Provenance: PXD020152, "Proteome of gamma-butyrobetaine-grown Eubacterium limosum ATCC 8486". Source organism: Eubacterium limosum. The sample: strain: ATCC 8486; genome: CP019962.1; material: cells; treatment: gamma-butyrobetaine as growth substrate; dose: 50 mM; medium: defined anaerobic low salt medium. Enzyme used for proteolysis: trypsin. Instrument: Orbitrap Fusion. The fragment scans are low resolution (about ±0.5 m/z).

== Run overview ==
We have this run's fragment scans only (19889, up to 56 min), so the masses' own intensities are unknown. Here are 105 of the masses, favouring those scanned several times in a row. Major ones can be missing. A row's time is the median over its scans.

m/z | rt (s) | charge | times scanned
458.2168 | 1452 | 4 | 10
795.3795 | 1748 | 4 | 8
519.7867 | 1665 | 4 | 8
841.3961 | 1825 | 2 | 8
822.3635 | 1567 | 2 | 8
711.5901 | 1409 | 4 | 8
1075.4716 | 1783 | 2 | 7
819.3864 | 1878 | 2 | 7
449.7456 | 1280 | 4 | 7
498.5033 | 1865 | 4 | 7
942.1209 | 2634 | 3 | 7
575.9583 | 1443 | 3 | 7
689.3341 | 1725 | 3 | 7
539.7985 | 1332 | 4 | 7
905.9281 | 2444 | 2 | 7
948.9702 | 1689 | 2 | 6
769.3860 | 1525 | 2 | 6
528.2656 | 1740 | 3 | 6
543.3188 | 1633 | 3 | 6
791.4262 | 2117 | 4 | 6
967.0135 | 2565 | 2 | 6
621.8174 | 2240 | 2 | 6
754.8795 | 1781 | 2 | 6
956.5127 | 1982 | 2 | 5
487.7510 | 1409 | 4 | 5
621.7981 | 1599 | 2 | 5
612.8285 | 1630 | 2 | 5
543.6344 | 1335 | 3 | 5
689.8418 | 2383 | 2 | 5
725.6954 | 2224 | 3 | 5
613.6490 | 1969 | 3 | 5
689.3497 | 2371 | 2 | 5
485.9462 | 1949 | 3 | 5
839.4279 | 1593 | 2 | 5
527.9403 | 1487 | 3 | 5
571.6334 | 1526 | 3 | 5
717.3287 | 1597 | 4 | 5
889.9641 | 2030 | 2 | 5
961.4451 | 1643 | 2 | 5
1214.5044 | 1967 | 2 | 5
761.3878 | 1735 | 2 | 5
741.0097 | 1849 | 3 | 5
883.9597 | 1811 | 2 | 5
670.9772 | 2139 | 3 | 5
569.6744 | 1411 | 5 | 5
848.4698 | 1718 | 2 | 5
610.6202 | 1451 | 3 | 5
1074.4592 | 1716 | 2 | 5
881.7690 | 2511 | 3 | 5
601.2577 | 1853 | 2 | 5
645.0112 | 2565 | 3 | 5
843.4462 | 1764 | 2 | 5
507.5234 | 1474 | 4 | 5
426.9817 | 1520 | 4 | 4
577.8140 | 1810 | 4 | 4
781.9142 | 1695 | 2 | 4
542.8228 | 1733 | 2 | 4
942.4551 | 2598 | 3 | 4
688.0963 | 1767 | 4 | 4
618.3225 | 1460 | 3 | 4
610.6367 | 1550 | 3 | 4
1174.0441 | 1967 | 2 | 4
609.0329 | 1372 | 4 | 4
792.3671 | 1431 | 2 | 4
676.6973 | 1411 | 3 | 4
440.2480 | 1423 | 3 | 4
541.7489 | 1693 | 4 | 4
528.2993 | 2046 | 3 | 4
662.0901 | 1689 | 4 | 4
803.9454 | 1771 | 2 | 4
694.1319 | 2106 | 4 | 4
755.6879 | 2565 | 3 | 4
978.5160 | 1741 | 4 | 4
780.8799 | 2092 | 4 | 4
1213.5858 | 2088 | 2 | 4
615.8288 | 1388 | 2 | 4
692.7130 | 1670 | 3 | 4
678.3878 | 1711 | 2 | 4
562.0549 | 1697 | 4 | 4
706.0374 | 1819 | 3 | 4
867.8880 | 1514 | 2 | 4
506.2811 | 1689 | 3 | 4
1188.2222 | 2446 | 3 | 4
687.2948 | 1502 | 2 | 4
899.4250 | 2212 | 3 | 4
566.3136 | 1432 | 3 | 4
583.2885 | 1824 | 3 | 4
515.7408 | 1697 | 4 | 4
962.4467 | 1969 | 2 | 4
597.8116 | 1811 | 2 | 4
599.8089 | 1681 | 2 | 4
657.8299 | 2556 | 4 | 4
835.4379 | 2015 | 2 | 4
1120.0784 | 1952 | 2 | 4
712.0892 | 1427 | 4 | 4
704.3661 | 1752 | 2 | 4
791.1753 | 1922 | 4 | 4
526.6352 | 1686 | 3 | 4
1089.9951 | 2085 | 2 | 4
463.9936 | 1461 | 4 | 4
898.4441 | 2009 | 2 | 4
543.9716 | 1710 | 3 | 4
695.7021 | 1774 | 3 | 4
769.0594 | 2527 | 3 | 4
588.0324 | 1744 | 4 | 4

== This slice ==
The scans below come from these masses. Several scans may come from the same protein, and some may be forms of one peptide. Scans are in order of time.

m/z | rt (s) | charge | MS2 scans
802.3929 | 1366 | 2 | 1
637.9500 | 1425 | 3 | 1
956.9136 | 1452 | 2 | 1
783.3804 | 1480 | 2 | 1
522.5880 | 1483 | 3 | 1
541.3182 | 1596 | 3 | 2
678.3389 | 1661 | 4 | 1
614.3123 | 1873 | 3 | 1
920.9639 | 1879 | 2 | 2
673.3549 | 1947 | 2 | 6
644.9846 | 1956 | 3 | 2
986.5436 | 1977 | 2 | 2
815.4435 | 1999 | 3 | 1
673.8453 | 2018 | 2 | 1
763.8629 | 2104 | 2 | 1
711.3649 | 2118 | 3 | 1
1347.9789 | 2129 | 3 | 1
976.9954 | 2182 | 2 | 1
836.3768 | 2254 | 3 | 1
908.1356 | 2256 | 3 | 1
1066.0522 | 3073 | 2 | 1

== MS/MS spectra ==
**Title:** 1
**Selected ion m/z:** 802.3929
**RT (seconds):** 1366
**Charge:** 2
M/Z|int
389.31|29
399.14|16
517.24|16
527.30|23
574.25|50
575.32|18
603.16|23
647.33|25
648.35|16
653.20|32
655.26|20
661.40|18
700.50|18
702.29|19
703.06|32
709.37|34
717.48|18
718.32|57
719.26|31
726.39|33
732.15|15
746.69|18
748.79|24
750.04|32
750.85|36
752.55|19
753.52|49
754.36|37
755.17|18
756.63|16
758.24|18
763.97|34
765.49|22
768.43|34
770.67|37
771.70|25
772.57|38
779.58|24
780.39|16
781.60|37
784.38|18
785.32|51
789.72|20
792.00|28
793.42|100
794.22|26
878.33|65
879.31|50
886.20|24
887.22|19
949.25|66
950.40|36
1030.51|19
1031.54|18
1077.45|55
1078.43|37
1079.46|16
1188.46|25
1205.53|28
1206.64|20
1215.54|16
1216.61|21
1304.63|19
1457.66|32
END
Peptide call: AVEVQQAC[+57.0215]GSGQLEK
Reliability: 99%
Protein: cysteine desulfurase (PTZ04_11895, A0ABT5UPT0)
Annotation:
p-H2O^2 793.42
y9 949.25
y8 878.33
y7 718.32
y10 1077.45
y5 574.25
y10 isotope 1078.43
y9 isotope 950.40
b7 726.39
b14 1457.66
y7 isotope 719.26
y3 389.31
y11 1205.53
y11-NH3 1188.46
b5 527.30
y11^2 603.16
y11 isotope 1206.64
b6 655.26
b10 1030.51
y12 1304.63
y6 661.40
y5 isotope 575.32
y13^2 717.48
y4 517.24
b12 1215.54
b4 399.14

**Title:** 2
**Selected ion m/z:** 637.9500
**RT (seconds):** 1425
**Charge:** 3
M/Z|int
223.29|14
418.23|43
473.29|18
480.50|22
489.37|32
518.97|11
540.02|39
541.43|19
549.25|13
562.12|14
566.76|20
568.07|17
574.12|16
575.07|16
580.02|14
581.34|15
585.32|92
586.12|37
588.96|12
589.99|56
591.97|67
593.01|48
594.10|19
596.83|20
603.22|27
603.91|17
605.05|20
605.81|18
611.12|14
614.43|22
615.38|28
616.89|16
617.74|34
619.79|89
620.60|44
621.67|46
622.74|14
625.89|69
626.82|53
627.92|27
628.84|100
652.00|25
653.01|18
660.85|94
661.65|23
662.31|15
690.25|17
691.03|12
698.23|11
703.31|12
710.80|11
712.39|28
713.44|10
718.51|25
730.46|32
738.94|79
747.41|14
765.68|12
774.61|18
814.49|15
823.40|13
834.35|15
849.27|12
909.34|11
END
Peptide call: SYNNLNQTEEETAENR
Reliability: 90%
Protein: Uncharacterized protein (B2M23_17705, A0AAC9W4K1)
Annotation:
y11^2 660.85
b13-H2O^2 738.94
b5 591.97
y5 589.99
y3 418.23
y9^2 540.02
y8^2 or y4 489.37
b12^2 712.39
y13^2 774.61
y10^2 603.91
b5-H2O 574.12
b7 834.35

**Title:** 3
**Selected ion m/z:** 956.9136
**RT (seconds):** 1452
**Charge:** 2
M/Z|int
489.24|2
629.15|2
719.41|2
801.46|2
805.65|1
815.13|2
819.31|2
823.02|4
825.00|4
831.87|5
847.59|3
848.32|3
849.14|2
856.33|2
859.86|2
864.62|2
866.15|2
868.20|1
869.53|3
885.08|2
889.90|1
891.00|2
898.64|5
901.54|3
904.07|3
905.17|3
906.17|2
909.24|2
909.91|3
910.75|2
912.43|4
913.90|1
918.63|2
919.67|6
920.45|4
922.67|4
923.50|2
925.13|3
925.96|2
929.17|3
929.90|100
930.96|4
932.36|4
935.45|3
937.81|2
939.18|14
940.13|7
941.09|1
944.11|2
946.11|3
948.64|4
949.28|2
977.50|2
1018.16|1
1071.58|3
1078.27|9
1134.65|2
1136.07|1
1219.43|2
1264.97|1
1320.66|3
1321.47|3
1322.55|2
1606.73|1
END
Peptide call: SYNN[+0.9840]LNQTEEETAENR
Reliability: 30%
Not ruled out: SYNNLN[+0.9840]QTEEETAENR - 25%; SYN[+0.9840]NLNQTEEETAENR - 25%; SYNNLNQ[+0.9840]TEEETAENR - 5%
Too few site-determining ions to place the modification firmly.
Protein: Uncharacterized protein (B2M23_17705, A0AAC9W4K1)
Annotation for the leading candidate:
y9 1078.27
y14^2 831.87
y11 isotope 1321.47
y11 1320.66
y7 848.32
y8 977.50
y6 719.41
y7 isotope 849.14

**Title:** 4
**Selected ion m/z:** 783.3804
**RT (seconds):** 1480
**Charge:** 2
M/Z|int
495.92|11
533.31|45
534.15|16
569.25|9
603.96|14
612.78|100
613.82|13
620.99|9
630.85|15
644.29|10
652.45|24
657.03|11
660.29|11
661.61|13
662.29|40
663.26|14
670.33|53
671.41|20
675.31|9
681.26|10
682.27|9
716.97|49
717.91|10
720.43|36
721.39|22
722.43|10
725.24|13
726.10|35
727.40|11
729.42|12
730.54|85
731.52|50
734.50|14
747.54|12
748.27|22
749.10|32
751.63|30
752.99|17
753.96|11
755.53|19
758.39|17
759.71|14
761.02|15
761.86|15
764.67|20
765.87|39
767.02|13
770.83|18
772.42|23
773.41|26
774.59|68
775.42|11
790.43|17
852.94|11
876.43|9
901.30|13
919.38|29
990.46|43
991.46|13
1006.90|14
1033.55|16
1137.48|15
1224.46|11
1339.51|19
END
Peptide call: LLDSFAEKENRED
Reliability: 99%
Protein: Uncharacterized protein (B2M23_19745, A0AAC9W4Z7)
Annotation:
y10^2 612.78
p-H2O^2 774.59
y11^2 670.33
b12^2 716.97
y4 533.31
y8 990.46
y5 662.29
y7 919.38
y6-H2O 772.42
y11 1339.51
y6 790.43
b7-H2O 758.39
y4 isotope 534.15
b9 1033.55
y9 1137.48
y5 isotope 663.26
y8 isotope 991.46
y10 1224.46
y8^2 495.92
y5-H2O 644.29
y9^2 569.25

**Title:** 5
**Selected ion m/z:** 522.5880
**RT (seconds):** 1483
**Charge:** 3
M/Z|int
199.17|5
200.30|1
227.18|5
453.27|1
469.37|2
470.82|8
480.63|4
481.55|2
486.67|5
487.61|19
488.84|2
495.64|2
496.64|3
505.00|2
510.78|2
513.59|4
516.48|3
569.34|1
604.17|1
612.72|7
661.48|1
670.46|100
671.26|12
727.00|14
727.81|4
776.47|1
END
The same neutral mass as scan 4, at another charge and at about the same time. Shared peaks include scan 4's y8^2, y10^2 and y11^2.
Peptide call: LLDSFAEKENRED
Reliability: 99%
Protein: Uncharacterized protein (B2M23_19745, A0AAC9W4Z7)
Annotation:
y11^2 670.46
y8-NH3^2 487.61
y12^2 727.00
y10^2 612.72
a2 199.17
y8-H2O^2 486.67
b2 227.18
y8^2 495.64
b7 776.47

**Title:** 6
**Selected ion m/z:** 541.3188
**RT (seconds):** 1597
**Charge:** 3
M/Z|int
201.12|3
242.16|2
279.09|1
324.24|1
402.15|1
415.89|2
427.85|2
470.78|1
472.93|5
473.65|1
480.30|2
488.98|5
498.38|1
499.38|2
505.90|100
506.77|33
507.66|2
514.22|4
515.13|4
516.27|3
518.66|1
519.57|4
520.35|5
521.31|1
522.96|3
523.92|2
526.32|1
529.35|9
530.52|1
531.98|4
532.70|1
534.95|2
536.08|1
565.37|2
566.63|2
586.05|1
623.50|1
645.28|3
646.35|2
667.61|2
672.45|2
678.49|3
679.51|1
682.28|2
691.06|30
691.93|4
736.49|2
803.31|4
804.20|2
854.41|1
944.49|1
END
Peptide call: IKPLIIGGGQENNLR
Reliability: 99%
Protein: cysteine desulfurase (PTZ04_11895, A0ABT5UPT0)
Annotation:
y13^2 691.06
y10^2 529.35
y9^2 472.93
y10-H2O^2 520.35
b6 678.49
y5 645.28
b2 242.16
y4-NH3 499.38
b6 isotope 679.51

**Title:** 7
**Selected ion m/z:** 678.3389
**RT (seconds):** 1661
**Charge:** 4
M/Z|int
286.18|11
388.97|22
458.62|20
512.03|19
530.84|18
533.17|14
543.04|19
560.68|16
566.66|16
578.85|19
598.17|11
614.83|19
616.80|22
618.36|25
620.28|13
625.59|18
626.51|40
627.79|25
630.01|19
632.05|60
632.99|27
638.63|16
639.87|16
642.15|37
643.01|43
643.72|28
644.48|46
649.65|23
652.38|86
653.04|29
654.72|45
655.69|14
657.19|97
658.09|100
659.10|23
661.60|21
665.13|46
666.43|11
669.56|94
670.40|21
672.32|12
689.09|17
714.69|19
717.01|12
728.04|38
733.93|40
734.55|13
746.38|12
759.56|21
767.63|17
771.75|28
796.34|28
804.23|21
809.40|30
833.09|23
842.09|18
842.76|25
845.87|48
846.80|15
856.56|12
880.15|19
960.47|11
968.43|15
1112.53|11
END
Peptide call: GEVLLHSLEAQHIYVSTGSAC[+57.0215]SSHK
Reliability: 99%
Protein: cysteine desulfurase (PTZ04_11895, A0ABT5UPT0)
Annotation:
b12^2 658.09
b15^2 845.87
y20^3 733.93
y12^2 642.15
y5 618.36
b16-H2O^2 880.15
b13^2 714.69
y14^2 767.63
y6-NH3 672.32
b9-H2O 960.47
b3 286.18

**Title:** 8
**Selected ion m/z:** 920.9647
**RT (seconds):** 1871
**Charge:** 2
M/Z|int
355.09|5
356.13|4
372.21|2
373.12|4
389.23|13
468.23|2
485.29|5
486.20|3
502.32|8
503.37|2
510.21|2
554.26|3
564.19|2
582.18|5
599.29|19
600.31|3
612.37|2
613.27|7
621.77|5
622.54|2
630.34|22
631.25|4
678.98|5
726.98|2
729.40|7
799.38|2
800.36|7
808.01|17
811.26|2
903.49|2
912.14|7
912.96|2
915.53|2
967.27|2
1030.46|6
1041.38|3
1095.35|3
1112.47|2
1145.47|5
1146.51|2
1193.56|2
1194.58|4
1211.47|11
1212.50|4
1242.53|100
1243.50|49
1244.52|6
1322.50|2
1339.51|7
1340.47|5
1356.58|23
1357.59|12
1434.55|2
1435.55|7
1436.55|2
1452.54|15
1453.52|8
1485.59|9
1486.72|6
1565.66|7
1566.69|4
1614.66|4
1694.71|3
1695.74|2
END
Peptide call: LIEENPDDDAVQILEK
Reliability: 99%
Protein: Uncharacterized protein (B2M23_19745, A0AAC9W4Z7)
Annotation:
y11 1242.53
y11 isotope 1243.50
y12 1356.58
y5 630.34
b5 599.29
y14^2 808.01
b13 1452.54
y3 389.23
y12 isotope 1357.59
b11 1211.47
y13 1485.59
y4 502.32
b13 isotope 1453.52
b13-NH3 1435.55
y7 800.36
y6 729.40
b14 1565.66
y5-NH3 613.27
y9 1030.46
y13 isotope 1486.72
b5-NH3 582.18
y11^2 621.77
y10 1145.47
y12^2 678.98
b3 356.13
b11 isotope 1212.50
y14 1614.66
y5 isotope 631.25
b11-NH3 1194.58
b14 isotope 1566.69
b15 1694.71
b5 isotope 600.31
b10-NH3 1095.35
b9 1041.38
b13-NH3 isotope 1436.55
y4 isotope 503.37
y8 915.53
b12-NH3 1322.50
b7 811.26
b13-H2O 1434.55
b15 isotope 1695.74
b10 1112.47
y10 isotope 1146.51

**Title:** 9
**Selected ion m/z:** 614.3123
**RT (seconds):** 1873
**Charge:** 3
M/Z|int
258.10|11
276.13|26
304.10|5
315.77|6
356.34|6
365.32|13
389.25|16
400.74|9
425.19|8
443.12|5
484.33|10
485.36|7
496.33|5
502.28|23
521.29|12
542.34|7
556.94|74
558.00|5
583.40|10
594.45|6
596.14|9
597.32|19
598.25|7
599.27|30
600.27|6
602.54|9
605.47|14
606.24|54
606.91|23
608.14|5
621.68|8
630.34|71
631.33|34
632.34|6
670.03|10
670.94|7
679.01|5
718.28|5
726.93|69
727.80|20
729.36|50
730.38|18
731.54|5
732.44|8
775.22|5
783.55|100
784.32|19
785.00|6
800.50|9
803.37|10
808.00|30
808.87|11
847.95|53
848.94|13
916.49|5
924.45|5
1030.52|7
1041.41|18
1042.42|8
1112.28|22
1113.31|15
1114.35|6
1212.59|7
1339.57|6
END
The same neutral mass as scan 8, at another charge and at about the same time. The peaks in common include scan 8's y4, y5, y6, y7, y9, y11^2, y12^2 and y14^2.
Peptide call: LIEENPDDDAVQILEK
Reliability: 99%
Protein: Uncharacterized protein (B2M23_19745, A0AAC9W4Z7)
Annotation:
b14^2 783.55
b10^2 556.94
y5 630.34
b13^2 726.93
b11^2 606.24
b15^2 847.95
y6 729.36
y5 isotope 631.33
y14^2 808.00
b5 599.27
y2 276.13
y4 502.28
b11-H2O^2 597.32
y6 isotope 730.38
b9 1041.41
y3 389.25
y6^2 365.32
b9^2 521.29
y2-H2O 258.10
y12-H2O^2 or b12^2 670.03
y4-H2O 484.33
y7^2 400.74
y7 800.50
y11^2 621.68
b9 isotope 1042.42
y9 1030.52
b12 1339.57
b5 isotope 600.27
y5^2 315.77
y12^2 679.01

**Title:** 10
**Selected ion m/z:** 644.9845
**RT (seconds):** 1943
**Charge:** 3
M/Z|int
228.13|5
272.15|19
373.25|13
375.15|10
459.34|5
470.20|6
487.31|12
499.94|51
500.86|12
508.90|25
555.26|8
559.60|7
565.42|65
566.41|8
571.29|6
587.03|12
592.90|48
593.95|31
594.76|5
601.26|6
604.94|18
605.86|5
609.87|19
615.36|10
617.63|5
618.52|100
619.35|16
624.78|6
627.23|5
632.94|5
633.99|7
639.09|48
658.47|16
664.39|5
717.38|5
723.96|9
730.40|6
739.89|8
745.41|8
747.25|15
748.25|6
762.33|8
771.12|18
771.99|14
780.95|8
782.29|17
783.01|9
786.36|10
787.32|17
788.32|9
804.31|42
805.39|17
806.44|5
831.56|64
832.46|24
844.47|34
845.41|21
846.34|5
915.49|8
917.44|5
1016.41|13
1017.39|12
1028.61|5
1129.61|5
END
Peptide call: VQM[+15.9949]PC[+57.0215]LVTALGEMNTPR
Reliability: 99%
Protein: Electron transfer flavoprotein small subunit (B2M23_01175, A0AAC9W1U6)
Annotation:
y5 618.52
b10^2 565.42
b15^2 831.56
b9-H2O^2 499.94
p-H2O^3 639.09
y7 804.31
b7 844.47
b9^2 508.90
b7 isotope 845.41
y2 272.15
y7-NH3 787.32
y7 isotope 805.39
y5 isotope 619.35
b12^2 658.47
y6 747.25
b9 1016.41
y3 373.25
y4 487.31
b3 375.15
y7-H2O 786.36
b13^2 723.96
y7-NH3 isotope 788.32
b6 745.41
b14^2 780.95
y4-NH3 470.20
y6 isotope 748.25
y5-NH3 601.26
y6-NH3 730.40
b2 228.13
b10 1129.61
y8^2 459.34

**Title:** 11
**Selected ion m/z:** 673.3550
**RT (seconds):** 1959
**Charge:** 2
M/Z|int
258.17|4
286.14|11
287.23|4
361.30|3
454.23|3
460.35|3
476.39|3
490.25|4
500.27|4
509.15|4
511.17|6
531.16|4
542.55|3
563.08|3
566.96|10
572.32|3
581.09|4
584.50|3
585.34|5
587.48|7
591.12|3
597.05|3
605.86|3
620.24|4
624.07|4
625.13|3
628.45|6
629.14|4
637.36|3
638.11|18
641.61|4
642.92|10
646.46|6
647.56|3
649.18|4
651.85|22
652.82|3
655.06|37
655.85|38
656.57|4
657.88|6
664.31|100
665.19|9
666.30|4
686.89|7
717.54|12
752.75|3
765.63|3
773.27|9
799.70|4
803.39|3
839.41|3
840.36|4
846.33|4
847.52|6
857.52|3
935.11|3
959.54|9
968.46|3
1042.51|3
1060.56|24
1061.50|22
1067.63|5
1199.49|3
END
Peptide call: VWTLENIEVDK
Reliability: 99%
Protein: Electron transfer flavoprotein small subunit (B2M23_01175, A0AAC9W1U6)
Annotation:
p-H2O^2 664.31
y9 1060.56
y6 717.54
b2 286.14
y8 959.54
y5-H2O 585.34
b9-NH3 1067.63
y4 490.25
b4 500.27
a2 258.17
y7 846.33
b7-NH3 839.41
y3 361.30
b8-NH3 968.46
b10 1199.49
y9-H2O 1042.51

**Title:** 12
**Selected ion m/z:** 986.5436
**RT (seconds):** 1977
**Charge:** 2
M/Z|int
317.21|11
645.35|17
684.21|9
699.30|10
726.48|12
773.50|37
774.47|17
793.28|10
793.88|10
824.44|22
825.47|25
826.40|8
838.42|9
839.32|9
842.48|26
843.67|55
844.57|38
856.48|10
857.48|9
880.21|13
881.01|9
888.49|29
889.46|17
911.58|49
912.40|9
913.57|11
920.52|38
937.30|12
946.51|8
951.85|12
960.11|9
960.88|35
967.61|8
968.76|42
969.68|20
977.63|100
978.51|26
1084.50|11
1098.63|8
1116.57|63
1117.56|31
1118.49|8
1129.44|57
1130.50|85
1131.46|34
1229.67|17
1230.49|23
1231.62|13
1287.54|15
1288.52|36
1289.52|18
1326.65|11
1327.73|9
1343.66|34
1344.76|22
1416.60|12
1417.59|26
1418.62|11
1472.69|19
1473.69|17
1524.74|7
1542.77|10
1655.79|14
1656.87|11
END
Relative to scan 11, the neutral mass is about 626.38 Da heavier. Shifted by that mass: that scan's y4 to 1116.57 (y10 here), y6 to 1343.66 (y12 here), y7 to 1472.69 (y13 here).
Peptide call: VWTLENIEVDKTNIGLK
Reliability: 99%
Protein: Electron transfer flavoprotein small subunit (B2M23_01175, A0AAC9W1U6)
Annotation:
p-H2O^2 977.63
y10 1116.57
y7 773.50
y12 1343.66
y10 isotope 1117.56
y8 888.49
y12 isotope 1344.76
y13 1472.69
y8 isotope 889.46
y11 1229.67
y13 isotope 1473.69
y7 isotope 774.47
y6 645.35
b14 1655.79
b14 isotope 1656.87
b16^2 913.57
y3 317.21
b9 1084.50
y12-NH3 1326.65
y14^2 793.88
b13 1542.77
b7 856.48
b7-NH3 839.32
b7-H2O 838.42
y10-H2O 1098.63
b8-H2O 967.61
b13-H2O 1524.74

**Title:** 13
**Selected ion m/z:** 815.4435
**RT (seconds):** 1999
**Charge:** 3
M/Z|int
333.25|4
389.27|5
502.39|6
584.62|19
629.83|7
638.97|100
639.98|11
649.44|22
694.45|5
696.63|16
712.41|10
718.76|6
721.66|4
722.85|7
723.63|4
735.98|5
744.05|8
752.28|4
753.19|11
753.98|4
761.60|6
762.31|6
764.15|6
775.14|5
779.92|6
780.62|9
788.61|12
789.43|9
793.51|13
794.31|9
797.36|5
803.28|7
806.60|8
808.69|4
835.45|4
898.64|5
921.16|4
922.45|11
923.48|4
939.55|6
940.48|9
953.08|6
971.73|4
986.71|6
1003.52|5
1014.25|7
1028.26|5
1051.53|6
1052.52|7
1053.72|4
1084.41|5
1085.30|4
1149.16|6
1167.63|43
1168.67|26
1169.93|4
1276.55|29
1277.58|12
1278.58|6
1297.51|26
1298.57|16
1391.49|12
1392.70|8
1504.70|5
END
Peptide call: ALKAAGTVVQLDPQESADFLLEK selected as M+1
Reliability: 99%
Protein: Electron transfer flavoprotein small subunit (B2M23_01175, A0AAC9W1U6)
Annotation:
y11^2 638.97
b12 1167.63
y11 1276.55
b12 isotope 1168.67
y5 649.44
b12^2 584.62
y12^2 or b14^2 696.63
b9-H2O 793.51
y12 1391.49
y11 isotope 1277.58
y8 922.45
b8 712.41
y13-H2O^2 744.05
b11 1052.52
y11-H2O^2 629.83
y9 1051.53
b22^2 1149.16
b15^2 761.60
y4 502.39
b10 939.55
y13 1504.70
b8-H2O 694.45
y3 389.27
y7 835.45
y8 isotope 923.48

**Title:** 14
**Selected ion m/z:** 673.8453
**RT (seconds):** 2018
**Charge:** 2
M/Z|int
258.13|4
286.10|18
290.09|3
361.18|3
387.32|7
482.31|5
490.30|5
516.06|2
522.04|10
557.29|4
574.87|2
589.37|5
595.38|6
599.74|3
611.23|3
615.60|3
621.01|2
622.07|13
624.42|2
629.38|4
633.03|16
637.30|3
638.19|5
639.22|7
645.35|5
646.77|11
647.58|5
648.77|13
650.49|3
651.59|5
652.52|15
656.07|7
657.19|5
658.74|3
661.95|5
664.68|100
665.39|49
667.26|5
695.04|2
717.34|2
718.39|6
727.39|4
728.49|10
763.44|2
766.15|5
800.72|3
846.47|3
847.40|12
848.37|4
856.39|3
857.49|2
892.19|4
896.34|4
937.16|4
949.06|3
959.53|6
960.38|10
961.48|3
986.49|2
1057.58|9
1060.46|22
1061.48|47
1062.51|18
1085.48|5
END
Relative to scan 11, the neutral mass is about 0.98 Da heavier. Shared peaks include scan 11's b2, y3 and y4.
Peptide call: VWTLEN[+0.9840]IEVDK
Reliability: 98%
Protein: Electron transfer flavoprotein small subunit (B2M23_01175, A0AAC9W1U6)
Annotation:
p-H2O^2 664.68
y9 1061.48
y9 isotope 1062.51
b2 286.10
y7 847.40
y8 960.38
a9 1057.58
b3 387.32
y6 718.39
b4-H2O 482.31
b9 1085.48
y4 490.30
b5 629.38
a2 258.13
y7 isotope 848.37
b6-NH3 727.39
b5-H2O 611.23
y3 361.18
y8 isotope 961.48
b8 986.49

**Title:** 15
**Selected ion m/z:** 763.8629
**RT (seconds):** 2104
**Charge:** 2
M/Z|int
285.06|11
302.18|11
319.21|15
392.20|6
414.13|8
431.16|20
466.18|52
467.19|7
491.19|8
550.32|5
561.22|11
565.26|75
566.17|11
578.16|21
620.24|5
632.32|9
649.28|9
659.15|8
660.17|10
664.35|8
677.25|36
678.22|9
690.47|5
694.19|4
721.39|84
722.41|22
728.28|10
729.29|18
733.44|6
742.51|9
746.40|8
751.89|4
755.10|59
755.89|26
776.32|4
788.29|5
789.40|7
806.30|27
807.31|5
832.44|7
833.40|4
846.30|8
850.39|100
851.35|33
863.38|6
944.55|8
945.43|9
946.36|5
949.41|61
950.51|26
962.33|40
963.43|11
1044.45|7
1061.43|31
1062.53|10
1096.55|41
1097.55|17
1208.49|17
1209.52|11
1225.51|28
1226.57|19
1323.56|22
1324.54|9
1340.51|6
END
Peptide call: WDEFVEGVVFDGK
Reliability: 99%
Protein: Uncharacterized protein (B2M23_19745, A0AAC9W4Z7)
Annotation:
y8 850.39
y7 721.39
y5 565.26
y9 949.41
p-H2O^2 755.10
y4 466.18
y10 1096.55
b8 962.33
b5 677.25
y8 isotope 851.35
b9 1061.43
y11 1225.51
b6 806.30
y9 isotope 950.51
y7 isotope 722.41
b11 1323.56
b4 578.16
b3 431.16
y11 isotope 1226.57
y10 isotope 1097.55
b10 1208.49
y3 319.21
b8 isotope 963.43
y5 isotope 566.17
b2 or y3-NH3 302.18
b2-NH3 285.06
b10 isotope 1209.52
b9 isotope 1062.53
a5 649.28
b11 isotope 1324.54
b5 isotope 678.22
b5-H2O 659.15
y6 664.35
b3-NH3 414.13
b7-NH3 846.30
y4 isotope 467.19
b9-NH3 1044.45
y8-H2O 832.44
y12 1340.51
b7 863.38
a4 550.32
b6 isotope 807.31
b6-H2O 788.29

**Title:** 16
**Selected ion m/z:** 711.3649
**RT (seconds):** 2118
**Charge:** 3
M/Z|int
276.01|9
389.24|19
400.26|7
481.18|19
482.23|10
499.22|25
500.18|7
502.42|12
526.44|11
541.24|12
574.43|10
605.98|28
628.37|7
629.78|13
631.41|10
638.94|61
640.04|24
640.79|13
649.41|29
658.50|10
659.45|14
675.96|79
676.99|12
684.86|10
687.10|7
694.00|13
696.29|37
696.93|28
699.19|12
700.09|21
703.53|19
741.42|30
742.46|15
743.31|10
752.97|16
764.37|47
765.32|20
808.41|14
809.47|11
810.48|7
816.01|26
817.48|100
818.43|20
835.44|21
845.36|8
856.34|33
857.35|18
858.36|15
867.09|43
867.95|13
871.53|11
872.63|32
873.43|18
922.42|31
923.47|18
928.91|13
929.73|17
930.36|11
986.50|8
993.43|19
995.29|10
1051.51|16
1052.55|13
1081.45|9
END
Peptide call: AAGTVVQ[+0.9840]LDPQESADFLLEK
Reliability: 98%
Protein: Electron transfer flavoprotein small subunit (B2M23_01175, A0AAC9W1U6)
Annotation:
y14^2 817.48
b14-H2O^2 675.96
y11^2 638.94
y6 764.37
y15^2 867.09
y12^2 696.29
b9 856.34
b17^2 872.63
y8 922.42
b8 741.42
y5 649.41
b12^2 605.98
b16^2 816.01
b6 499.22
y7 835.44
y6 isotope 765.32
y3 389.24
b19^2 993.43
b9 isotope 857.35
y8 isotope 923.47
y13^2 752.97
y9 1051.51
b18^2 928.91
y9 isotope 1052.55
b11^2 541.24
y4 502.42
y9^2 526.44
b14^2 684.86
b11 1081.45
y2 276.01
y18-H2O^2 986.50
b7 628.37
b5 400.26
b6 isotope 500.18

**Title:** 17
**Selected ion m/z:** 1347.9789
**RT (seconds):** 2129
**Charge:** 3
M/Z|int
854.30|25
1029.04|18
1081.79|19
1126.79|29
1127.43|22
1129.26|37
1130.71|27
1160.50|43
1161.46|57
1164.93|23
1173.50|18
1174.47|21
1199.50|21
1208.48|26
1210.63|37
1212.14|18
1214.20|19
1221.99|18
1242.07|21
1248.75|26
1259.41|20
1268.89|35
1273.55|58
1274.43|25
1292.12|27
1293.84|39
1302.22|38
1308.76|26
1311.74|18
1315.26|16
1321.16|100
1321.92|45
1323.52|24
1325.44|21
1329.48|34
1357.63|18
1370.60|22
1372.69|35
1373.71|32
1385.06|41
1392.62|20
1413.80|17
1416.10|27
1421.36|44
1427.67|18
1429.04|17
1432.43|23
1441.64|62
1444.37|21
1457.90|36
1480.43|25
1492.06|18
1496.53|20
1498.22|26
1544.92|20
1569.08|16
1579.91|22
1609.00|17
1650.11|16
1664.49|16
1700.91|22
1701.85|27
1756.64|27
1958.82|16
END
Peptide call: LKDGLLPTGADEPFNAAADGEAVN[+0.9840]ETAVLNYYNENTDK selected as M+1
Reliability: 35%
Not ruled out: LKDGLLPTGADEPFNAAADGEAVNETAVLNYYNENTDK selected as M+2 - 30%; LKDGLLPTGADEPFN[+0.9840]AAADGEAVNETAVLNYYNENTDK selected as M+1 - 20%
The extra dalton could be deamidation or an isotope peak.
Protein: Uncharacterized protein (B2M23_17705, A0AAC9W4K1)
Annotation for the leading candidate:
b29^2 1441.64
y10 1273.55
y9 1160.50
b28^2 1385.06
y24^2 1293.84
b12 1210.63
y11 1372.69
y11 isotope 1373.71
y20^2 1130.71
y26^2 1416.10
b30^2 1498.22
y10 isotope 1274.43
b29-H2O^2 1432.43
b31^2 1579.91
b23^2 1127.43
y13 1544.92
b11 1081.79
y17 1958.82

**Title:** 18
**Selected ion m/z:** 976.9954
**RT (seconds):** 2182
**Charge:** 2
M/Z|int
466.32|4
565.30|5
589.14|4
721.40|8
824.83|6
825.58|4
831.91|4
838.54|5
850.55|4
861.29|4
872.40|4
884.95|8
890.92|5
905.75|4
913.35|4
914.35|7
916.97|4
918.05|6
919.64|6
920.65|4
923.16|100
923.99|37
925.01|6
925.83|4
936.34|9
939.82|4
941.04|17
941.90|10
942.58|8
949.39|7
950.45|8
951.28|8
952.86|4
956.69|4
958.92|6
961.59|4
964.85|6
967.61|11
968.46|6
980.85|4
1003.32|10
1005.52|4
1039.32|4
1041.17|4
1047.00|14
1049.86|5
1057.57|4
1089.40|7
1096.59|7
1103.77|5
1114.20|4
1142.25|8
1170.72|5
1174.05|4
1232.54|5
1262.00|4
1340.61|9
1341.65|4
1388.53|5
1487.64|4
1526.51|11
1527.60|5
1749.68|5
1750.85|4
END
Compared with scan 15, this peptide measures about 426.27 Da heavier. Shared peaks include scan 15's y5, y7, y8, y9, y10 and y12. Shifted by that mass: that scan's b6 to 1232.54 (b10 here), b8 to 1388.53 (b12 here), b9 to 1487.64 (b13 here), b11 to 1749.68 (b15 here).
Peptide call: IANKWDEFVEGVVFDGK
Reliability: 99%
Protein: Uncharacterized protein (B2M23_19745, A0AAC9W4Z7)
Annotation:
p-H2O^2 967.61
y13 1526.51
y12 1340.61
y15^2 884.95
y7 721.40
y9 949.39
y10 1096.59
y5 565.30
b15 1749.68
b10 1232.54
b12 1388.53
y13 isotope 1527.60
y8 850.55
b13 1487.64
y12 isotope 1341.65

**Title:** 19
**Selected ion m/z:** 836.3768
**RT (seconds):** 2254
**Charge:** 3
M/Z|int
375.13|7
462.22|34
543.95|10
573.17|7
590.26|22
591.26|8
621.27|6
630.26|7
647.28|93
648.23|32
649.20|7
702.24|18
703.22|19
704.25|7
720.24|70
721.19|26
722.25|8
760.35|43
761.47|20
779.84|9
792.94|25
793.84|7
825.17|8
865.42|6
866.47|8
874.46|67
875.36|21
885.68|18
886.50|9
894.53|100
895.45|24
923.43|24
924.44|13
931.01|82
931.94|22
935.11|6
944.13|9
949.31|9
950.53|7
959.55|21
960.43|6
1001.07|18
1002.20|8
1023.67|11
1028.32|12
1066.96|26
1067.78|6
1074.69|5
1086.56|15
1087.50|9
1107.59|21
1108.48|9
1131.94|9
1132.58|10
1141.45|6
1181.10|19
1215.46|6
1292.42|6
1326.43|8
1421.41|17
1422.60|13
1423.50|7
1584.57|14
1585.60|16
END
Peptide call: DEDFNVTQDDLEYYIGQSVEK
Reliability: 99%
Protein: Uncharacterized protein (B2M23_19745, A0AAC9W4Z7)
Annotation:
y15^2 894.53
y6 647.28
b15^2 931.01
b6 720.24
b14^2 874.46
y7 760.35
y4 462.22
y6 isotope 648.23
b18^2 1066.96
b6 isotope 721.19
b13^2 792.94
y8 923.43
y5 590.26
b16^2 959.55
b19-H2O^2 1107.59
y7 isotope 761.47
b6-NH3 703.22
b20^2 1181.10
y17^2 1001.07
b6-H2O or b12-H2O^2 702.24
b12 1421.41
b13 isotope 1585.60
y9 1086.56
b13 1584.57
b12 isotope 1422.60
y8 isotope 924.44
b17^2 1023.67
y9^2 543.95
b8 949.31
y9 isotope 1087.50
y13^2 779.84
y16^2 944.13
y19^2 1131.94
y5 isotope 591.26
y6-NH3 630.26
b6-NH3 isotope 704.25
y3 375.13
y5-NH3 573.17
y16-H2O^2 935.11
b14-H2O^2 865.42
b5 621.27
b11 1292.42
y10 1215.46
y18^2 1074.69

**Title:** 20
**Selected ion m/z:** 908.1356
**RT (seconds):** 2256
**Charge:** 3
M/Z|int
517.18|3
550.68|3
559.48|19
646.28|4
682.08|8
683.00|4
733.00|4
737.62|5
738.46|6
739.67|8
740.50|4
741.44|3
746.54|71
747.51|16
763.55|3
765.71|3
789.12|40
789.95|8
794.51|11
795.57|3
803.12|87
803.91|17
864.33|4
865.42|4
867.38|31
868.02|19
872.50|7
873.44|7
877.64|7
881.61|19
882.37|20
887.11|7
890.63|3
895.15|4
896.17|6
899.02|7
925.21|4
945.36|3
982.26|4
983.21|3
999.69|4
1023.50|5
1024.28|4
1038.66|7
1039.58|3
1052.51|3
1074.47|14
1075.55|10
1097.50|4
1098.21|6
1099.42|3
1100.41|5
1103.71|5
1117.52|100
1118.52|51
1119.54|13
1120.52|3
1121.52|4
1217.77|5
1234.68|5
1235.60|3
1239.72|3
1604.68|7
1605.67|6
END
Peptide call: LQEADLSHNLIQEIPFNLEDINR selected as M+1
Reliability: 90%
Protein: Uncharacterized protein (B2M23_17705, A0AAC9W4K1)
Annotation:
y9 1117.52
b14^2 803.12
b13^2 746.54
y9 isotope 1118.52
y9^2 559.48
y18-H2O^2 or y18-NH3^2 1074.47
b12^2 682.08
b14 1604.68
b18^2 1038.66
y7 873.44
b14 isotope 1605.67
b11 1234.68
y5 646.28
b10 1121.52
b16^2 925.21
b17^2 982.26
y4 517.18
b11 isotope 1235.60

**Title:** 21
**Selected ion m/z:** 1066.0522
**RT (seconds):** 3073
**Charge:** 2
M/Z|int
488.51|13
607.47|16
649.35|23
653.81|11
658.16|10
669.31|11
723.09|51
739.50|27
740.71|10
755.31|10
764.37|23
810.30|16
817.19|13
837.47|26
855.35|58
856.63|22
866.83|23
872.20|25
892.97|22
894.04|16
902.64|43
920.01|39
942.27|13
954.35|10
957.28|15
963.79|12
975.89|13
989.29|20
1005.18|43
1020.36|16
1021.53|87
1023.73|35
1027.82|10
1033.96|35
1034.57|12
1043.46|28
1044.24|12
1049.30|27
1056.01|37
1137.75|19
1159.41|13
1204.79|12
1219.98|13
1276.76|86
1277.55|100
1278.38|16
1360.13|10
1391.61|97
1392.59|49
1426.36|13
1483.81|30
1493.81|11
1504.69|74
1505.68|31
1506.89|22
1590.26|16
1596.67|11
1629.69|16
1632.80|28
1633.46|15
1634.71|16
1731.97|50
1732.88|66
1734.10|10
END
Peptide call: AAGTVVQLDPQESADFLLEK
Reliability: 90%
Protein: Electron transfer flavoprotein small subunit (B2M23_01175, A0AAC9W1U6)
Annotation:
y12 1391.61
y11 1276.76
y13 1504.69
y15 isotope 1732.88
b9 855.35
y15 1731.97
y12 isotope 1392.59
y13 isotope 1505.68
y14 1632.80
b9-H2O 837.47
y6 764.37
y5 649.35
b16 1629.69

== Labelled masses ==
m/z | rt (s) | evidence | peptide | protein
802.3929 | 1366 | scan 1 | AVEVQQAC[+57.0215]GSGQLEK | cysteine desulfurase (A0ABT5UPT0)
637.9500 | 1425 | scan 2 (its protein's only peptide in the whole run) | SYNNLNQTEEETAENR | Uncharacterized protein (A0AAC9W4K1) (rests on one peptide)
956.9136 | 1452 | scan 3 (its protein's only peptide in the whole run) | SYNN[+0.9840]LNQTEEETAENR (site uncertain) | Uncharacterized protein (A0AAC9W4K1) (rests on one peptide)
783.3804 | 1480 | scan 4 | LLDSFAEKENRED | Uncharacterized protein (A0AAC9W4Z7)
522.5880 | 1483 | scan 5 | LLDSFAEKENRED | Uncharacterized protein (A0AAC9W4Z7)
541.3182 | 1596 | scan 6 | IKPLIIGGGQENNLR | cysteine desulfurase (A0ABT5UPT0)
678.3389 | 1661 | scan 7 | GEVLLHSLEAQHIYVSTGSAC[+57.0215]SSHK | cysteine desulfurase (A0ABT5UPT0)
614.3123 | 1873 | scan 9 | LIEENPDDDAVQILEK | Uncharacterized protein (A0AAC9W4Z7)
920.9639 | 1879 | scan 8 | LIEENPDDDAVQILEK | Uncharacterized protein (A0AAC9W4Z7)
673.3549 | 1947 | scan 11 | VWTLENIEVDK | Electron transfer flavoprotein small subunit (A0AAC9W1U6)
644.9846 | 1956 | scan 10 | VQM[+15.9949]PC[+57.0215]LVTALGEMNTPR | Electron transfer flavoprotein small subunit (A0AAC9W1U6)
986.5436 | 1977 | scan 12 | VWTLENIEVDKTNIGLK | Electron transfer flavoprotein small subunit (A0AAC9W1U6)
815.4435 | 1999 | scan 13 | ALKAAGTVVQLDPQESADFLLEK selected as M+1 | Electron transfer flavoprotein small subunit (A0AAC9W1U6)
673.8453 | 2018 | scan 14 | VWTLEN[+0.9840]IEVDK | Electron transfer flavoprotein small subunit (A0AAC9W1U6)
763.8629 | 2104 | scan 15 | WDEFVEGVVFDGK | Uncharacterized protein (A0AAC9W4Z7)
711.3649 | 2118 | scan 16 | AAGTVVQ[+0.9840]LDPQESADFLLEK | Electron transfer flavoprotein small subunit (A0AAC9W1U6)
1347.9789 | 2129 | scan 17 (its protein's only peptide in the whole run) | LKDGLLPTGADEPFNAAADGEAVN[+0.9840]ETAVLNYYNENTDK selected as M+1 (uncertain) | Uncharacterized protein (A0AAC9W4K1) (rests on one peptide)
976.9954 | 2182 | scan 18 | IANKWDEFVEGVVFDGK | Uncharacterized protein (A0AAC9W4Z7)
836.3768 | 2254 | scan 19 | DEDFNVTQDDLEYYIGQSVEK | Uncharacterized protein (A0AAC9W4Z7)
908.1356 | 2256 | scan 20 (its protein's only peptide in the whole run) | LQEADLSHNLIQEIPFNLEDINR selected as M+1 | Uncharacterized protein (A0AAC9W4K1) (rests on one peptide)
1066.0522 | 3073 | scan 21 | AAGTVVQLDPQESADFLLEK | Electron transfer flavoprotein small subunit (A0AAC9W1U6)

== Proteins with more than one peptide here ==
- Scans 1, 6 and 7: 3 peptides of cysteine desulfurase (PTZ04_11895, A0ABT5UPT0). These scans cover residues 224-238, 253-267 and 308-332 of its 388 residues.
- Scans 2, 3, 17 and 20: 3 peptides of Uncharacterized protein (B2M23_17705, A0AAC9W4K1). These scans cover residues 89-111, 280-317 and 408-423 of its 475 residues.
- Scans 4, 5, 8, 9, 15, 18 and 19: 5 peptides of Uncharacterized protein (B2M23_19745, A0AAC9W4Z7). These scans cover residues 91-107 and 130-179 of its 179 residues.
- Scans 10, 11, 12, 13, 14, 16 and 21: 5 peptides of Electron transfer flavoprotein small subunit (B2M23_01175, A0AAC9W1U6). These scans cover residues 168-184, 202-218 and 231-253 of its 260 residues.